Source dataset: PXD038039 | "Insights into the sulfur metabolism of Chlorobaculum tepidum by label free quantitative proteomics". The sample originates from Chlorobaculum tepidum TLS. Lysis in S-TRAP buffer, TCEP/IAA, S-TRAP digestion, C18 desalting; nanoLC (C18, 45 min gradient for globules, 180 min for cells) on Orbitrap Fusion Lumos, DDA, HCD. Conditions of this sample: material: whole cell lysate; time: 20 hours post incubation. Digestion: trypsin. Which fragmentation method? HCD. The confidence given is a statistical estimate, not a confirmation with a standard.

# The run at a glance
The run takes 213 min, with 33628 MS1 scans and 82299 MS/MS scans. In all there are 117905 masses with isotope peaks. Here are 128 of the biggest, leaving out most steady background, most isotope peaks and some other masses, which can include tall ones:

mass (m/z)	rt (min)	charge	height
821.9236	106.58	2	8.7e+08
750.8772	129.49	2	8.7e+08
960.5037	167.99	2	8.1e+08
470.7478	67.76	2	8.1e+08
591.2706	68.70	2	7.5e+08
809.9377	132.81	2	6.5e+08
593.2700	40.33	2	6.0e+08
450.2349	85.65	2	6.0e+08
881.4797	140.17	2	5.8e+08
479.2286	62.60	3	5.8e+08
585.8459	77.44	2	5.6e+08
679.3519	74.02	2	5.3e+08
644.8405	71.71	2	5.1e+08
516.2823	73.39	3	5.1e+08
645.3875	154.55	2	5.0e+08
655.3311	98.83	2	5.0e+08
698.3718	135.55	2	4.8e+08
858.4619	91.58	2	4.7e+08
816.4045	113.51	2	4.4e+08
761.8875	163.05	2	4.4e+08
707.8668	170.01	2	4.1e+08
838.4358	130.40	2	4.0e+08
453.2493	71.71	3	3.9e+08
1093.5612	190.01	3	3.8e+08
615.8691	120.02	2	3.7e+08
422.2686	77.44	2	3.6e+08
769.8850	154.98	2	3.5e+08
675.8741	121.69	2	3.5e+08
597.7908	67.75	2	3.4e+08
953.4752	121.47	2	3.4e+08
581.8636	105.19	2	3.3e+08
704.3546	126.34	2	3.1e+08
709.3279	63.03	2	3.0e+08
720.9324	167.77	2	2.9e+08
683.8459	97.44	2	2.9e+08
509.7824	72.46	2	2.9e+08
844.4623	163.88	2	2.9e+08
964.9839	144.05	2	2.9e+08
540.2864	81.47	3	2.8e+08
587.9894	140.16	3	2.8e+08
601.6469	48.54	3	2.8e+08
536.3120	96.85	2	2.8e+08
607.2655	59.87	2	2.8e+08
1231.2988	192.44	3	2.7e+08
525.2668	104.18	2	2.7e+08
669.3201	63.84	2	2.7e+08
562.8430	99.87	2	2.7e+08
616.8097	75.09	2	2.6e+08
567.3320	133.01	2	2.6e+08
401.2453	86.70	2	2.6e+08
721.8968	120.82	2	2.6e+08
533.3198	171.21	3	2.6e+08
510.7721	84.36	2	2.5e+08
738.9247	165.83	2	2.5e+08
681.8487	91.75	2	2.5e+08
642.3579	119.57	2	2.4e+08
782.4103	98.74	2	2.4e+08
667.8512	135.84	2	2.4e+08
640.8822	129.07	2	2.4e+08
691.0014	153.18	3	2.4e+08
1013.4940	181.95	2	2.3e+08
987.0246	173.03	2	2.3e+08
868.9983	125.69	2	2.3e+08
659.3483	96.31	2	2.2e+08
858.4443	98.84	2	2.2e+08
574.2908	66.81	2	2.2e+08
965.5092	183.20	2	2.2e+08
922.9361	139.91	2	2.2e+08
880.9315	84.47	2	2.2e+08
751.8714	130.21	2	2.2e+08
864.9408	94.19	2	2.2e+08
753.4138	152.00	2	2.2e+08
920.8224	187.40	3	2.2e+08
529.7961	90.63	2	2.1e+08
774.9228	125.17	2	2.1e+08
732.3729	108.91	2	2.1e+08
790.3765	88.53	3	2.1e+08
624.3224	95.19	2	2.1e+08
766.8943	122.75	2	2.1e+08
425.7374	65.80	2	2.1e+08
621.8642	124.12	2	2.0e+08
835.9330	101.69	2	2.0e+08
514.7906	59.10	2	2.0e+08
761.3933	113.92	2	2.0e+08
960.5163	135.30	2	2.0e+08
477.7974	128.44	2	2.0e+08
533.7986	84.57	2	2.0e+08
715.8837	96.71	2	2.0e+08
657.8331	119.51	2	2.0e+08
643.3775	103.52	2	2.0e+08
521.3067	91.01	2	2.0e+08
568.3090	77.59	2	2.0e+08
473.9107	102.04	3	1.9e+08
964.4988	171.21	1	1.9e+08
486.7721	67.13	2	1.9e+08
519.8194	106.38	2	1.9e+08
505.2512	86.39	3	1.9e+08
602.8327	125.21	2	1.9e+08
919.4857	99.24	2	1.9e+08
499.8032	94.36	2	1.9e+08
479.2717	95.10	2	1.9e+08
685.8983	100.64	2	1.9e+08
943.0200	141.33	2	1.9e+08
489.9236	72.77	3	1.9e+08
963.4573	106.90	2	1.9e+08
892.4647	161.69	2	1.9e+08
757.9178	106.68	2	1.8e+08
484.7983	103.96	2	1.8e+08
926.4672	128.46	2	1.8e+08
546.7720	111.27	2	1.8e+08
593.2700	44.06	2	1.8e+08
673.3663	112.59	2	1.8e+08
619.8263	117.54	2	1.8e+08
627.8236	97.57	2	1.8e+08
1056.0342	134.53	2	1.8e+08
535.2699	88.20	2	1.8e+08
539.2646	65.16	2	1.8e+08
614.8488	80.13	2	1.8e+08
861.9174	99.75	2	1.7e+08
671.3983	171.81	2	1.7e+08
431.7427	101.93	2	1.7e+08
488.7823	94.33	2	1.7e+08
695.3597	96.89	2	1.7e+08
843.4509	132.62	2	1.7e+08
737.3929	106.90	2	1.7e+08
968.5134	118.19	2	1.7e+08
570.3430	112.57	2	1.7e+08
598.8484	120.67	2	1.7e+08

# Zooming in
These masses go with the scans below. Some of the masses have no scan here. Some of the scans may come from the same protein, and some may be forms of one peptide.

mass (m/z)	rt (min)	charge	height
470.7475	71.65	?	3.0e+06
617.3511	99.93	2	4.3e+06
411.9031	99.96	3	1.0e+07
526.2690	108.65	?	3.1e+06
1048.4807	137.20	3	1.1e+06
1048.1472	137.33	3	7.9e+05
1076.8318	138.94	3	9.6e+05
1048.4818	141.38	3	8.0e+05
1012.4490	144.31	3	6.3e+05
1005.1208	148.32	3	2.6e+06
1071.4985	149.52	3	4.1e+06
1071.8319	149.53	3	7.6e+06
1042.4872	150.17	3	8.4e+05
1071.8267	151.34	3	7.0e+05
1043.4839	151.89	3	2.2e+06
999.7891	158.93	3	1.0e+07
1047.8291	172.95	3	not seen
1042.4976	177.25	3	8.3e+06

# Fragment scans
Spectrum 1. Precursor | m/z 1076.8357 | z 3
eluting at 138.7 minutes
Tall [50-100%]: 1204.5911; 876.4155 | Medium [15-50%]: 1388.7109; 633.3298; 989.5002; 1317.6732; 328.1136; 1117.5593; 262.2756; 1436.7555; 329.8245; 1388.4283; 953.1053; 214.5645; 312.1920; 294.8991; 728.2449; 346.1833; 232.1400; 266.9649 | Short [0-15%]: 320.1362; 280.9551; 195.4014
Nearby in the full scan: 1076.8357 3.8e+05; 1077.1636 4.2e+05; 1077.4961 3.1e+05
Proposed peptide: SKGFGFVEM(ox)PDDAEANEAISQLNESSLNGR, 90%
From: RNA-binding protein (CT1904.1, Q4W536)
Annotation: y2 = 232.1400, internal-PDD = 328.1136, y3 = 346.1833, y6 = 633.3298, y8 = 876.4155, y9 = 989.5002, y10 = 1117.5593, y11 = 1204.5911, y12 = 1317.6732, y13 = 1388.7109

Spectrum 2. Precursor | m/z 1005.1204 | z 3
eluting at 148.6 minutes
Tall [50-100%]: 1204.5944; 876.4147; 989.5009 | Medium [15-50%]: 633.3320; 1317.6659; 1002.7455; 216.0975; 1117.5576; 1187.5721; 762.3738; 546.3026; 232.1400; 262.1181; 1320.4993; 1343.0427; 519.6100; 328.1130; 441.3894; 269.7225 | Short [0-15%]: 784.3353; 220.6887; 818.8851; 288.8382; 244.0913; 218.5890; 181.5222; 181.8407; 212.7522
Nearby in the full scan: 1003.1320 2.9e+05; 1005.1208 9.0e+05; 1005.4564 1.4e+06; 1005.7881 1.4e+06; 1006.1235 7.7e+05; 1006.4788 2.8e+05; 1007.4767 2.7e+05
Against scan 1, this peptide measures about 215.15 Da lighter. Shared peaks include that scan's y2, y6, y8, y9, y10, y11 and y12.
Proposed peptide: GFGFVEM(ox)PDDAEANEAISQLNESSLNGR, 90%
From: RNA-binding protein (CT1904.1, Q4W536)
Annotation: internal-SQ = 216.0975, y2 = 232.1400, internal-NE = 244.0913, b3 = 262.1181, internal-PDD = 328.1130, y5 = 546.3026, y6 = 633.3320, y7 = 762.3738, b7 = 784.3353, y8 = 876.4147, y9 = 989.5009, y10 = 1117.5576, y11-17 = 1187.5721, y11 = 1204.5944, y12 = 1317.6659

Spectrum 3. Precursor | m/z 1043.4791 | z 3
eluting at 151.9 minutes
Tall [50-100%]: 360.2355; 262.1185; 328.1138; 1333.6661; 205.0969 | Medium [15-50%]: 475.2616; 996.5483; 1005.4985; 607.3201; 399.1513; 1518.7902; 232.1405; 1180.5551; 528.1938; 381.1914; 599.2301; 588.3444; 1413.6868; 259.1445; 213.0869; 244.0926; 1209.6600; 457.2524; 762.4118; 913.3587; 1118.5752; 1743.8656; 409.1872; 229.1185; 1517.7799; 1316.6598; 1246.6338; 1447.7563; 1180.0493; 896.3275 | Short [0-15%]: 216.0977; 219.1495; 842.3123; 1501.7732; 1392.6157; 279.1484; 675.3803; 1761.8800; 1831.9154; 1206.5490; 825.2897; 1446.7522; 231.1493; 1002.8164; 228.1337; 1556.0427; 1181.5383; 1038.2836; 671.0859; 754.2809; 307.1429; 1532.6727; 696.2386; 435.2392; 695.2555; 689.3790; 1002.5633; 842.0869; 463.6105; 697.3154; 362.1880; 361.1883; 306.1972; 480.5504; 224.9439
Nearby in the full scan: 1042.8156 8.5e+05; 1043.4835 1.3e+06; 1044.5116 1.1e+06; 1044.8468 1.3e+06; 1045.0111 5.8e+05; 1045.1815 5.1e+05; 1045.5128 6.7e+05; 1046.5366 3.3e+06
Proposed peptide: GFGFVEMPDDAEANEAISQLNESSLN(deam)GRK with an M+2 precursor, 30%
From: RNA-binding protein (CT1904.1, Q4W536), if the peptide is right
Annotation: b2 = 205.0969, b3 = 262.1185, internal-PDD = 328.1138, y3 = 360.2355, a4 = 381.1914, internal-PDDA = 399.1513, b4 = 409.1872, y4-18 = 457.2524, y4 = 475.2616, internal-PDDAE = 528.1938, y5 = 588.3444, internal-PDDAEA = 599.2301, y6 = 675.3803, y7 = 762.4118, y9 = 1005.4985, y10 = 1118.5752, y22^2+ = 1180.0493, y22^2+ 13C = 1180.5551, y11 = 1246.6338, y12-17 = 1316.6598, y12 = 1333.6661, y13 = 1446.7522, y13 13C = 1447.7563, y14 = 1517.7799, y14 13C = 1518.7902, y16-17 = 1743.8656, y17 = 1831.9154

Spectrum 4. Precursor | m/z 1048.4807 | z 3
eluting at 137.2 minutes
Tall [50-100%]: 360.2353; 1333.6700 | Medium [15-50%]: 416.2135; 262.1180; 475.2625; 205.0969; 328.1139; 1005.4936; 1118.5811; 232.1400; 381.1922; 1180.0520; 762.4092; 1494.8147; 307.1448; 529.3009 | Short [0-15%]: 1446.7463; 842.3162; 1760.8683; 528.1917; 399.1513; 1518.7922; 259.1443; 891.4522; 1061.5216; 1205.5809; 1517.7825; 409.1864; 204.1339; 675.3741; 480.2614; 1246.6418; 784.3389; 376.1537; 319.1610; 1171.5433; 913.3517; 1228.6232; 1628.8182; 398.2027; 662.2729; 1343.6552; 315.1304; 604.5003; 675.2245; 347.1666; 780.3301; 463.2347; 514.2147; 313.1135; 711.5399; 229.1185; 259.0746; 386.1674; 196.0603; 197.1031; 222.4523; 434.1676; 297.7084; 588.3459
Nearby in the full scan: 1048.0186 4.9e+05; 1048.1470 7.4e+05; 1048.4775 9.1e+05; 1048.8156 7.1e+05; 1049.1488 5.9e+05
Proposed peptide: GFGFVEM(ox)PDDAEANEAISQLNESSLN(deam)GRK with an M+1 precursor, 50%
From: RNA-binding protein (CT1904.1, Q4W536), if the peptide is right
Annotation: b2 = 205.0969, internal-VE = 229.1185, b3 = 262.1180, internal-EAN = 315.1304, internal-PDD = 328.1139, y3 = 360.2353, internal-VEM(ox) = 376.1537, a4 = 381.1922, internal-AEAN = 386.1674, internal-PDDA = 399.1513, b4 = 409.1864, y4 = 475.2625, internal-PDDAE = 528.1917, y5 = 588.3459, y6 = 675.3741, y7 = 762.4092, b7 = 784.3389, y8 = 891.4522, y9 = 1005.4936, y10 = 1118.5811, y22-17^2+ = 1171.5433, y22^2+ = 1180.0520, y11-18 = 1228.6232, y11 = 1246.6418, y12 = 1333.6700, y13 = 1446.7463, y14 = 1517.7825, y14 13C = 1518.7922, y15-18 = 1628.8182, y16 = 1760.8683

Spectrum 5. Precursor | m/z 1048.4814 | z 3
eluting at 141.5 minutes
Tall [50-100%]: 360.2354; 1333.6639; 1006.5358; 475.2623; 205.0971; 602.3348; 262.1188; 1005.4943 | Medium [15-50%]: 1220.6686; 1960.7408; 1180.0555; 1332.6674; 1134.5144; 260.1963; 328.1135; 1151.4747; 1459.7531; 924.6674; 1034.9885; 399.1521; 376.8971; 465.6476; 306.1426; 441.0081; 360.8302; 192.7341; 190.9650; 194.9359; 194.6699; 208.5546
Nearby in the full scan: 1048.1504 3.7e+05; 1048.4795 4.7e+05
Proposed peptide: GFGFVEM(ox)PDDAEANEAISQLNESSLN(deam)GRK with an M+1 precursor, 50%
From: RNA-binding protein (CT1904.1, Q4W536), if the peptide is right
Annotation: b2 = 205.0971, b3 = 262.1188, internal-PDD = 328.1135, y3 = 360.2354, internal-PDDA = 399.1521, y4 = 475.2623, y9 = 1005.4943, y22^2+ = 1180.0555, y12 = 1333.6639

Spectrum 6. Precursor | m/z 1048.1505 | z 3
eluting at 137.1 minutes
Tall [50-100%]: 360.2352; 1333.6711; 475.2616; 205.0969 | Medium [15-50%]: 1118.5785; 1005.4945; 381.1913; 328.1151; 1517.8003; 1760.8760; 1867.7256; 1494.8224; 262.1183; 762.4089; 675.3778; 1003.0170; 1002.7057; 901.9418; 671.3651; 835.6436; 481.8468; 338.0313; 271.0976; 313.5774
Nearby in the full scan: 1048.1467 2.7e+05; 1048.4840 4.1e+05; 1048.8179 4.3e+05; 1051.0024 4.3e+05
Against scan 2, this peptide measures about 129.09 Da heavier. Recurring here: that scan's b3. Moved by the same mass: that scan's y5 to 675.3778 (y6 here), y6 to 762.4089 (y7 here), y8 to 1005.4945 (y9 here), y9 to 1118.5785 (y10 here), y11 to 1333.6711 (y12 here).
Proposed peptide: GFGFVEM(ox)PDDAEANEAISQLNESSLN(deam)GRK, 90%
From: RNA-binding protein (CT1904.1, Q4W536)
Annotation: b2 = 205.0969, b3 = 262.1183, internal-PDD = 328.1151, y3 = 360.2352, y4 = 475.2616, y6 = 675.3778, y7 = 762.4089, y9 = 1005.4945, y10 = 1118.5785, y12 = 1333.6711, y14 = 1517.8003, y16 = 1760.8760

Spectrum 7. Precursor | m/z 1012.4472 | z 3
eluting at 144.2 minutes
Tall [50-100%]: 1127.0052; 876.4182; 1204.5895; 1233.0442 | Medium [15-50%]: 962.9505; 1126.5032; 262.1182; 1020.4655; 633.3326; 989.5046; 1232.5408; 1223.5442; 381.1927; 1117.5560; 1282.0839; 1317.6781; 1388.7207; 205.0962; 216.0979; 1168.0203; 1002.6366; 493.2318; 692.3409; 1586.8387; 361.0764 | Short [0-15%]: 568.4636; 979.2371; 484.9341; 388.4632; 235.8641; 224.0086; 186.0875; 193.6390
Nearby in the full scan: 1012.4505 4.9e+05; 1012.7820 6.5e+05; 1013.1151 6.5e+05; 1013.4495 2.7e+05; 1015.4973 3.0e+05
Proposed peptide: GFGFVEM(ox)PDDAEANEAISQLNESSLNGR with a sodium ion in place of a proton (+21.982 Da); the site is not settled, 40%
From: RNA-binding protein (CT1904.1, Q4W536), if the peptide is right
Annotation: internal-AN = 186.0875, b2 = 205.0962, internal-SQ = 216.0979, b3 = 262.1182, y6 = 633.3326, y8 = 876.4182, y18^2+ = 962.9505, y9 = 989.5046, y19^2+ = 1020.4655, y10 = 1117.5560, y21^2+ = 1126.5032, y21^2+ 13C = 1127.0052, y11 = 1204.5895, y12 = 1317.6781, y13 = 1388.7207

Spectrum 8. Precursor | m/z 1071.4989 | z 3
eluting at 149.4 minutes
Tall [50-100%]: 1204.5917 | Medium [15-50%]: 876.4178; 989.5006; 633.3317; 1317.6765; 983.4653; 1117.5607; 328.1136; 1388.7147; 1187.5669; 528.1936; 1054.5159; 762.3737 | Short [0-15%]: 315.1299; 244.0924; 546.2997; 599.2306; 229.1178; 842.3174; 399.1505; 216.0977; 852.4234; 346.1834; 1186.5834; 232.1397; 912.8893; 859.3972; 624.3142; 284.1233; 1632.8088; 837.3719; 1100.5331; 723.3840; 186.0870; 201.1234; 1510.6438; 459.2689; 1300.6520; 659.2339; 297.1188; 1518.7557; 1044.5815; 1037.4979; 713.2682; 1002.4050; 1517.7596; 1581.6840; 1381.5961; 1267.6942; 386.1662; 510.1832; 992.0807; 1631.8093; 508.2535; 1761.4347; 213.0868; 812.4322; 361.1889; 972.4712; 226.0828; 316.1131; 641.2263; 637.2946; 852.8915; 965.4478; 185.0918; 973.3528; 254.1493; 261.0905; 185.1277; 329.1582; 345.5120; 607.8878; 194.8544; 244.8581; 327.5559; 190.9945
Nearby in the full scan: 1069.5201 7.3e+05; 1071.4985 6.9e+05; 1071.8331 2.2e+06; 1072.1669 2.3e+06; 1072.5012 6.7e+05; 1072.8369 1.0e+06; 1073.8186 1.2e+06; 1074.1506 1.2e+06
Compared with scan 1, this peptide measures about 16.01 Da lighter. Shared peaks include that scan's y3, y6, y8, y9, y10, y11, y12 and y13.
Proposed peptide: SKGFGFVEMPDDAEANEAISQLNESSLNGR, 99%
From: RNA-binding protein (CT1904.1, Q4W536)
Annotation: internal-PD-28 = 185.0918, internal-AI = 185.1277, internal-AN = 186.0870, internal-IS = 201.1234, internal-PD = 213.0868, internal-SQ = 216.0977, internal-NE-18 = 226.0828, internal-VE = 229.1178, y2 = 232.1397, internal-NE = 244.0924, internal-EM = 261.0905, internal-EAN-18 = 297.1188, internal-EAN = 315.1299, internal-DAE = 316.1131, internal-PDD = 328.1136, y3-17 = 329.1582, y3 = 346.1834, internal-AEAN = 386.1662, internal-PDDA = 399.1505, y4 = 459.2689, internal-PDDAE = 528.1936, y5 = 546.2997, internal-PDDAEA = 599.2306, b6 = 624.3142, y6 = 633.3317, b7 = 723.3840, y7 = 762.3737, b8 = 852.4234, y8-17 = 859.3972, y8 = 876.4178, b17^2+ = 912.8893, b9-18 = 965.4478, y9-17 = 972.4712, b9 = 983.4653, y9 = 989.5006, y10-17 = 1100.5331, y10 = 1117.5607, y11-18 = 1186.5834, y11-17 = 1187.5669, y11 = 1204.5917, y12-17 = 1300.6520, y12 = 1317.6765, y13 = 1388.7147, b14 = 1510.6438, y14 = 1517.7596, y14 13C = 1518.7557, b15 = 1581.6840, y15 = 1631.8093, y15 13C = 1632.8088

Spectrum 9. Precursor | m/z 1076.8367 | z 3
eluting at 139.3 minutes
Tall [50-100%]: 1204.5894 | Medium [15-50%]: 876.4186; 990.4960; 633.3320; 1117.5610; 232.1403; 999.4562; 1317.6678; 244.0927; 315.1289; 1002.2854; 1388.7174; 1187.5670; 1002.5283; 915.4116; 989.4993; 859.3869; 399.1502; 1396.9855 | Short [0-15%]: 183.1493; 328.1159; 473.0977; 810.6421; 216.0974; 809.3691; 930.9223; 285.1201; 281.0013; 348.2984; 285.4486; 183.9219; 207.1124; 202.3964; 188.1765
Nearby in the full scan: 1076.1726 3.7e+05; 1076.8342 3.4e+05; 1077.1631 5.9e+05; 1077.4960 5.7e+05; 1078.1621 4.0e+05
Same precursor as scan 1. Recurring here: that scan's y2, y6, y8, y9, y10, y11, y12 and y13.
Proposed peptide: SKGFGFVEM(ox)PDDAEANEAISQLNESSLNGR, 90%
From: RNA-binding protein (CT1904.1, Q4W536)
Annotation: internal-SQ = 216.0974, y2 = 232.1403, internal-NE = 244.0927, internal-EAN = 315.1289, internal-PDD = 328.1159, internal-PDDA = 399.1502, y6 = 633.3320, y8-17 = 859.3869, y8 = 876.4186, y9 = 989.4993, b9 = 999.4562, y10 = 1117.5610, y11-17 = 1187.5670, y11 = 1204.5894, y12 = 1317.6678, y13 = 1388.7174

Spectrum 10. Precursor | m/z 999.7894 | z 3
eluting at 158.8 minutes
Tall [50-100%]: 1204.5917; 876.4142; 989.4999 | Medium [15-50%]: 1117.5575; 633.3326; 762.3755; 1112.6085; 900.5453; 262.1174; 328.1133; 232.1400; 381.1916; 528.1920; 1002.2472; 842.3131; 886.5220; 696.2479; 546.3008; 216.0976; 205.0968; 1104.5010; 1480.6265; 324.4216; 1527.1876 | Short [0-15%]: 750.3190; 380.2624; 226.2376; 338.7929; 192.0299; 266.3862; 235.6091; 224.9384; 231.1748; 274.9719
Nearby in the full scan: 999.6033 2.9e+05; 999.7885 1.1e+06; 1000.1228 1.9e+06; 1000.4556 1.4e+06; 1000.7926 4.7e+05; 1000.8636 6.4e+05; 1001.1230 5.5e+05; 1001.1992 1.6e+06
Relative to scan 2, this peptide measures about 15.99 Da lighter. The peaks in common include scan 2's y2, y5, y6, y7, y8, y9, y10 and y11.
Proposed peptide: GFGFVEMPDDAEANEAISQLNESSLNGR, 90%
From: RNA-binding protein (CT1904.1, Q4W536)
Annotation: b2 = 205.0968, internal-SQ = 216.0976, y2 = 232.1400, b3 = 262.1174, internal-PDD = 328.1133, internal-PDDAE = 528.1920, y5 = 546.3008, y6 = 633.3326, b7-18 = 750.3190, y7 = 762.3755, y8 = 876.4142, y9 = 989.4999, y10 = 1117.5575, y11 = 1204.5917

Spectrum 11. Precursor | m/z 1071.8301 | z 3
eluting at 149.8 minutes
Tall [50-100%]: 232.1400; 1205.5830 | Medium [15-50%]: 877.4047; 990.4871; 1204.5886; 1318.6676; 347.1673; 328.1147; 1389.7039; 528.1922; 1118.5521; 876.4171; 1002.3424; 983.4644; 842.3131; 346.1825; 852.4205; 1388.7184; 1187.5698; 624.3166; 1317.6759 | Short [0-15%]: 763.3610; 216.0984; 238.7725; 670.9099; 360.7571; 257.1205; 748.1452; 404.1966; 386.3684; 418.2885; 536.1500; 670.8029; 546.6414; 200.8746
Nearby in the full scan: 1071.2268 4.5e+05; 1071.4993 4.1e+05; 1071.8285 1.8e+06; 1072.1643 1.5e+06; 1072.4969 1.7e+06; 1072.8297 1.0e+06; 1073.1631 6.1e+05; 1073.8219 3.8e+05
Compared with scan 8, this peptide measures about 0.99 Da heavier. Shared peaks include scan 8's b6, b8, b9 and y2. Moved by the same mass: scan 8's y3 to 347.1673, y7 to 763.3610, y8 to 877.4047, y9 to 990.4871, y10 to 1118.5521.
Proposed peptide: SKGFGFVEMPDDAEANEAISQLNESSLN(deam)GR, 90%
From: RNA-binding protein (CT1904.1, Q4W536)
Annotation: internal-SQ = 216.0984, y2 = 232.1400, internal-PDD = 328.1147, y3 = 347.1673, internal-PDDAE = 528.1922, b6 = 624.3166, y7 = 763.3610, b8 = 852.4205, y8 = 877.4047, b9 = 983.4644, y9 = 990.4871, y10 = 1118.5521, y11-18 = 1187.5698, y11 = 1205.5830, y12 = 1318.6676, y13 = 1389.7039

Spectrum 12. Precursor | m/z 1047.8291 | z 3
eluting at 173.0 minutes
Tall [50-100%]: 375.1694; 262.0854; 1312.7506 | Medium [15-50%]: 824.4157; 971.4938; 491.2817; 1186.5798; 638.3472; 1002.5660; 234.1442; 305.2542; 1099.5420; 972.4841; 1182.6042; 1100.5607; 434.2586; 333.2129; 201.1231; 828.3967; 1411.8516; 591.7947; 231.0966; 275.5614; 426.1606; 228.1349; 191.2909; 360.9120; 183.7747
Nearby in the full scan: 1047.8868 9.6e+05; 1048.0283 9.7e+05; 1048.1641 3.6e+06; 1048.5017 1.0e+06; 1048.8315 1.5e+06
Proposed peptide: M(ox)NIYIGNLDYNVTEADLSGAFGEFGTVSK, 90%
From: RNA-binding protein (CT1904.1, Q4W536)
Annotation: internal-VT = 201.1231, internal-NI = 228.1349, internal-TE = 231.0966, y2 = 234.1442, b2 = 262.0854, y3 = 333.2129, b3 = 375.1694, y4 = 434.2586, y5 = 491.2817, y6 = 638.3472, y8 = 824.4157, y9 = 971.4938, y11 = 1099.5420, y12 = 1186.5798

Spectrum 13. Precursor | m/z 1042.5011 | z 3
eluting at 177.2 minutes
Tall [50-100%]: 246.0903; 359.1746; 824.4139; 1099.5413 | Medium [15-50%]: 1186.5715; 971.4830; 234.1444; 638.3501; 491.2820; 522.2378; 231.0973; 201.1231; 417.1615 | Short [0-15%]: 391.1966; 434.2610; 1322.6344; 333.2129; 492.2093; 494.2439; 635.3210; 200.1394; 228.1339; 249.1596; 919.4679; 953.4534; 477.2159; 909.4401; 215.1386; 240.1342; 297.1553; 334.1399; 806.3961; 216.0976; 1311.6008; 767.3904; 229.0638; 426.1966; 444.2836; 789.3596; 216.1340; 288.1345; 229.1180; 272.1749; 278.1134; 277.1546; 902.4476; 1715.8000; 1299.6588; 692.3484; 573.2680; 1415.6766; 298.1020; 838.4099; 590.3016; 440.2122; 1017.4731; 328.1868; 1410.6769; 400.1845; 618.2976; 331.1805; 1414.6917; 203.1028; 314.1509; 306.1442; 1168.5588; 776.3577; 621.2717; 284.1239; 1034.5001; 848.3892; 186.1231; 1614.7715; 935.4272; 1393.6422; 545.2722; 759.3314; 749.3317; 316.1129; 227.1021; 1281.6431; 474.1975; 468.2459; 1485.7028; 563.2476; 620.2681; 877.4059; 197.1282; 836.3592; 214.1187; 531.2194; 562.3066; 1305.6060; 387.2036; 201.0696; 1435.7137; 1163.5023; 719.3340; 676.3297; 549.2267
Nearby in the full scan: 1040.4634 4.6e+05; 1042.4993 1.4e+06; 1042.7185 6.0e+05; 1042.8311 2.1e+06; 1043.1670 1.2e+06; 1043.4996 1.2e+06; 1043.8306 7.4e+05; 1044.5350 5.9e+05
Compared with scan 12, the neutral mass is about 15.98 Da lighter. Recurring here: scan 12's y3, y4, y5, y6, y8, y9, y11 and y12.
Proposed peptide: MNIYIGNLDYNVTEADLSGAFGEFGTVSK, 99%
From: RNA-binding protein (CT1904.1, Q4W536)
Annotation: internal-NV-28 = 186.1231, internal-NI-28 = 200.1394, internal-VT = 201.1231, internal-TE-28 = 203.1028, internal-NV = 214.1187, internal-SGA = 216.0976, y2-18 = 216.1340, internal-NI = 228.1339, b2-17 = 229.0638, internal-LD = 229.1180, internal-TE = 231.0973, y2 = 234.1444, b2 = 246.0903, internal-IY-28 = 249.1596, internal-IY = 277.1546, internal-YN = 278.1134, internal-FGT-18 = 288.1345, internal-EAD-18 = 298.1020, internal-FGT = 306.1442, internal-EAD = 316.1129, a3 = 331.1805, y3 = 333.2129, internal-FGE = 334.1399, b3 = 359.1746, internal-NIY = 391.1966, internal-GNLD = 400.1845, internal-TEAD = 417.1615, y4 = 434.2610, y5 = 491.2820, internal-DYNV = 492.2093, a4 = 494.2439, b4 = 522.2378, b5-17 = 618.2976, b5 = 635.3210, y6 = 638.3501, b6 = 692.3484, y7 = 767.3904, b7-17 = 789.3596, y8 = 824.4139, b8-17 = 902.4476, b8 = 919.4679, y9 = 971.4830, b9-17 = 1017.4731, b9 = 1034.5001, y11 = 1099.5413, y12-18 = 1168.5588, y12 = 1186.5715, y13-18 = 1281.6431, y13 = 1299.6588, b11 = 1311.6008, b12-17 = 1393.6422, b12 = 1410.6769, y14 = 1414.6917, y16 = 1614.7715, y17 = 1715.8000

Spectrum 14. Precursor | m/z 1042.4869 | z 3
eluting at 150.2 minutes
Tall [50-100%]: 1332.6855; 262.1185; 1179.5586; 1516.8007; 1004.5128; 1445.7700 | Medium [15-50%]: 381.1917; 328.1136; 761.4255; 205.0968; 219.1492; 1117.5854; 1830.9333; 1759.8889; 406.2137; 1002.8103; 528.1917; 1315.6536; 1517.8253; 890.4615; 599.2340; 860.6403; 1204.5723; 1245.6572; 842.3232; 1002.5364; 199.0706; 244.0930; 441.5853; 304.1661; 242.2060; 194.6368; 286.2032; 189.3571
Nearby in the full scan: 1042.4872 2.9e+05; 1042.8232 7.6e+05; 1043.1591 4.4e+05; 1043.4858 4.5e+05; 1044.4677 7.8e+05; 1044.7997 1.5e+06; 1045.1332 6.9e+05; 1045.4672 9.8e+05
Relative to scan 10, this peptide measures about 128.09 Da heavier. The peaks in common include that scan's b2 and b3. Moved by the same mass: that scan's y6 to 761.4255 (y7 here), y7 to 890.4615 (y8 here), y8 to 1004.5128 (y9 here), y9 to 1117.5854 (y10 here), y10 to 1245.6572 (y11 here).
Proposed peptide: GFGFVEMPDDAEANEAISQLNESSLNGRK, 90%
From: RNA-binding protein (CT1904.1, Q4W536)
Annotation: b2 = 205.0968, internal-NE = 244.0930, b3 = 262.1185, internal-GFV = 304.1661, internal-PDD = 328.1136, internal-PDDAE = 528.1917, internal-PDDAEA = 599.2340, y7 = 761.4255, y8 = 890.4615, y9 = 1004.5128, y10 = 1117.5854, y22^2+ = 1179.5586, y11 = 1245.6572, y12-17 = 1315.6536, y12 = 1332.6855, y13 = 1445.7700, y14 = 1516.8007, y16 = 1759.8889, y17 = 1830.9333

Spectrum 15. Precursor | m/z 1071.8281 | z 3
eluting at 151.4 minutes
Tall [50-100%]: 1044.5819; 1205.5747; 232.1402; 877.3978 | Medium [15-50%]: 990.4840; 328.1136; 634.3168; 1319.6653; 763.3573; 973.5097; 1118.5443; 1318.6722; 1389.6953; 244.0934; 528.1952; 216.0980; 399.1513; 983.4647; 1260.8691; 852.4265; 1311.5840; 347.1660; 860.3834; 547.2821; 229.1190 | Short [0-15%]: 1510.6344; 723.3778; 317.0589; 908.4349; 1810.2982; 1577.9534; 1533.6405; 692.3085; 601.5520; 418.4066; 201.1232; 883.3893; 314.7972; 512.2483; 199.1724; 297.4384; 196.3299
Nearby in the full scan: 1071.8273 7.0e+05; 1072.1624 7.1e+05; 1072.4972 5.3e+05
The same precursor as scan 11, but 2 min later. Shared peaks include that scan's y3, y7, y8, y9, y10, y11, y12 and y13.
Proposed peptide: SKGFGFVEMPDDAEANEAISQLNESSLN(deam)GR, 99%
From: RNA-binding protein (CT1904.1, Q4W536)
Annotation: internal-IS = 201.1232, internal-SQ = 216.0980, internal-VE = 229.1190, y2 = 232.1402, internal-NE = 244.0934, internal-PDD = 328.1136, y3 = 347.1660, internal-PDDA = 399.1513, internal-PDDAE = 528.1952, y5 = 547.2821, y6 = 634.3168, b7 = 723.3778, y7 = 763.3573, b8 = 852.4265, y8-17 = 860.3834, y8 = 877.3978, b9 = 983.4647, y9 = 990.4840, y10 = 1118.5443, y11 = 1205.5747, y12 = 1318.6722, y12 13C = 1319.6653, y13 = 1389.6953, b14 = 1510.6344

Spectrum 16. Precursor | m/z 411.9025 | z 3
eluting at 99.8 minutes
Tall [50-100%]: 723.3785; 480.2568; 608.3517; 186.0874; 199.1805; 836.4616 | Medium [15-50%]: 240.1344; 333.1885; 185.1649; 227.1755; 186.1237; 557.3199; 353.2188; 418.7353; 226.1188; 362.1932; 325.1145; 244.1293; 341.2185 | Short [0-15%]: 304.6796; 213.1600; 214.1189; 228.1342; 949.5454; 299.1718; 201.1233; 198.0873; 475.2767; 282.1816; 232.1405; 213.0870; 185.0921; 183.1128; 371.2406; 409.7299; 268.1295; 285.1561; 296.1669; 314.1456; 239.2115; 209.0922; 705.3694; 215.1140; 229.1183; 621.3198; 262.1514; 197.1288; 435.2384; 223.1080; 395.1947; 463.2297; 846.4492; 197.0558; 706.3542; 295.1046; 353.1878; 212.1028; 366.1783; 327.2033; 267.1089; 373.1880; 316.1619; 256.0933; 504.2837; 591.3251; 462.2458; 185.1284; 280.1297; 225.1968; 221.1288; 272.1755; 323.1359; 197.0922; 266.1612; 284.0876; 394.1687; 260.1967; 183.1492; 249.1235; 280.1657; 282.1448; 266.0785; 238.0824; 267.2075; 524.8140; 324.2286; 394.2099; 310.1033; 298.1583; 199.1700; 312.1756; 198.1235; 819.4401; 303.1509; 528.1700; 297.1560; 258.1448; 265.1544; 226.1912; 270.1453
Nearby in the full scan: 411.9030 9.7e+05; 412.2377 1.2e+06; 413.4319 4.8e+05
Proposed peptide: ANVIIDKFTGR, 99%
From: RNA-binding protein (CT1904.1, Q4W536)
Annotation: internal-VI-28 = 185.1649, b2 = 186.0874, internal-NV-28 = 186.1237, internal-II-28 = 199.1805, internal-ID-28 = 201.1233, internal-VI = 213.1600, internal-NV = 214.1189, y2-17 = 215.1140, internal-FT-28 = 221.1288, internal-II = 227.1755, internal-ID = 229.1183, y2 = 232.1405, internal-DK = 244.1293, internal-FT = 249.1235, b3-17 = 268.1295, b3 = 285.1561, y5-17^2+ = 296.1669, y5^2+ = 304.6796, y3-17 = 316.1619, internal-NVI = 327.2033, y3 = 333.1885, y6-18^2+ = 353.1878, y6^2+ = 362.1932, y7-18^2+ = 409.7299, y7^2+ = 418.7353, y4-18 = 462.2458, y4-17 = 463.2297, y8^2+ = 475.2767, y4 = 480.2568, internal-IDKF = 504.2837, y9^2+ = 524.8140, y5-17 = 591.3251, y5 = 608.3517, y6-18 = 705.3694, y6-17 = 706.3542, y6 = 723.3785, y7-17 = 819.4401, y7 = 836.4616, y8 = 949.5454

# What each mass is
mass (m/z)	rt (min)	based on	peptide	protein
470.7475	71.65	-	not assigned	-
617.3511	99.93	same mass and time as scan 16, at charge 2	ANVIIDKFTGR	RNA-binding protein (Q4W536)
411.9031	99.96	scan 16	ANVIIDKFTGR	RNA-binding protein (Q4W536)
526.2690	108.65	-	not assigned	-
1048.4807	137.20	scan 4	GFGFVEM(ox)PDDAEANEAISQLNESSLN(deam)GRK with an M+1 precursor (uncertain)	RNA-binding protein (Q4W536), if the peptide is right
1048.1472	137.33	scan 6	GFGFVEM(ox)PDDAEANEAISQLNESSLN(deam)GRK	RNA-binding protein (Q4W536)
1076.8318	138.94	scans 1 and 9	SKGFGFVEM(ox)PDDAEANEAISQLNESSLNGR	RNA-binding protein (Q4W536)
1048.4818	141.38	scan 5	GFGFVEM(ox)PDDAEANEAISQLNESSLN(deam)GRK with an M+1 precursor (only a guess)	RNA-binding protein (Q4W536), if the peptide is right
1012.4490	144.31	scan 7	GFGFVEM(ox)PDDAEANEAISQLNESSLNGR and a sodium ion in place of a proton (+21.982 Da), position not fixed by the fragments (only a guess)	RNA-binding protein (Q4W536), if the peptide is right
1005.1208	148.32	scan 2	GFGFVEM(ox)PDDAEANEAISQLNESSLNGR	RNA-binding protein (Q4W536)
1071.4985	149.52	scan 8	SKGFGFVEMPDDAEANEAISQLNESSLNGR	RNA-binding protein (Q4W536)
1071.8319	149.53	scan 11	SKGFGFVEMPDDAEANEAISQLNESSLN(deam)GR	RNA-binding protein (Q4W536)
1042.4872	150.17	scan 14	GFGFVEMPDDAEANEAISQLNESSLNGRK	RNA-binding protein (Q4W536)
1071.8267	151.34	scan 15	SKGFGFVEMPDDAEANEAISQLNESSLN(deam)GR	RNA-binding protein (Q4W536)
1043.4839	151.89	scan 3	GFGFVEMPDDAEANEAISQLNESSLN(deam)GRK with an M+2 precursor (only a guess)	RNA-binding protein (Q4W536), if the peptide is right
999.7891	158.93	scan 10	GFGFVEMPDDAEANEAISQLNESSLNGR	RNA-binding protein (Q4W536)
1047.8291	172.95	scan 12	M(ox)NIYIGNLDYNVTEADLSGAFGEFGTVSK	RNA-binding protein (Q4W536)
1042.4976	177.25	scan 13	MNIYIGNLDYNVTEADLSGAFGEFGTVSK	RNA-binding protein (Q4W536)

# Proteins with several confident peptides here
- Scans 1, 2, 6, 8, 9, 10, 11, 12, 13, 14, 15 and 16: 5 peptides of RNA-binding protein (CT1904.1, Q4W536). These scans cover residues 1-71 of its 90 residues. Scans 3, 4, 5 and 7 may belong here too.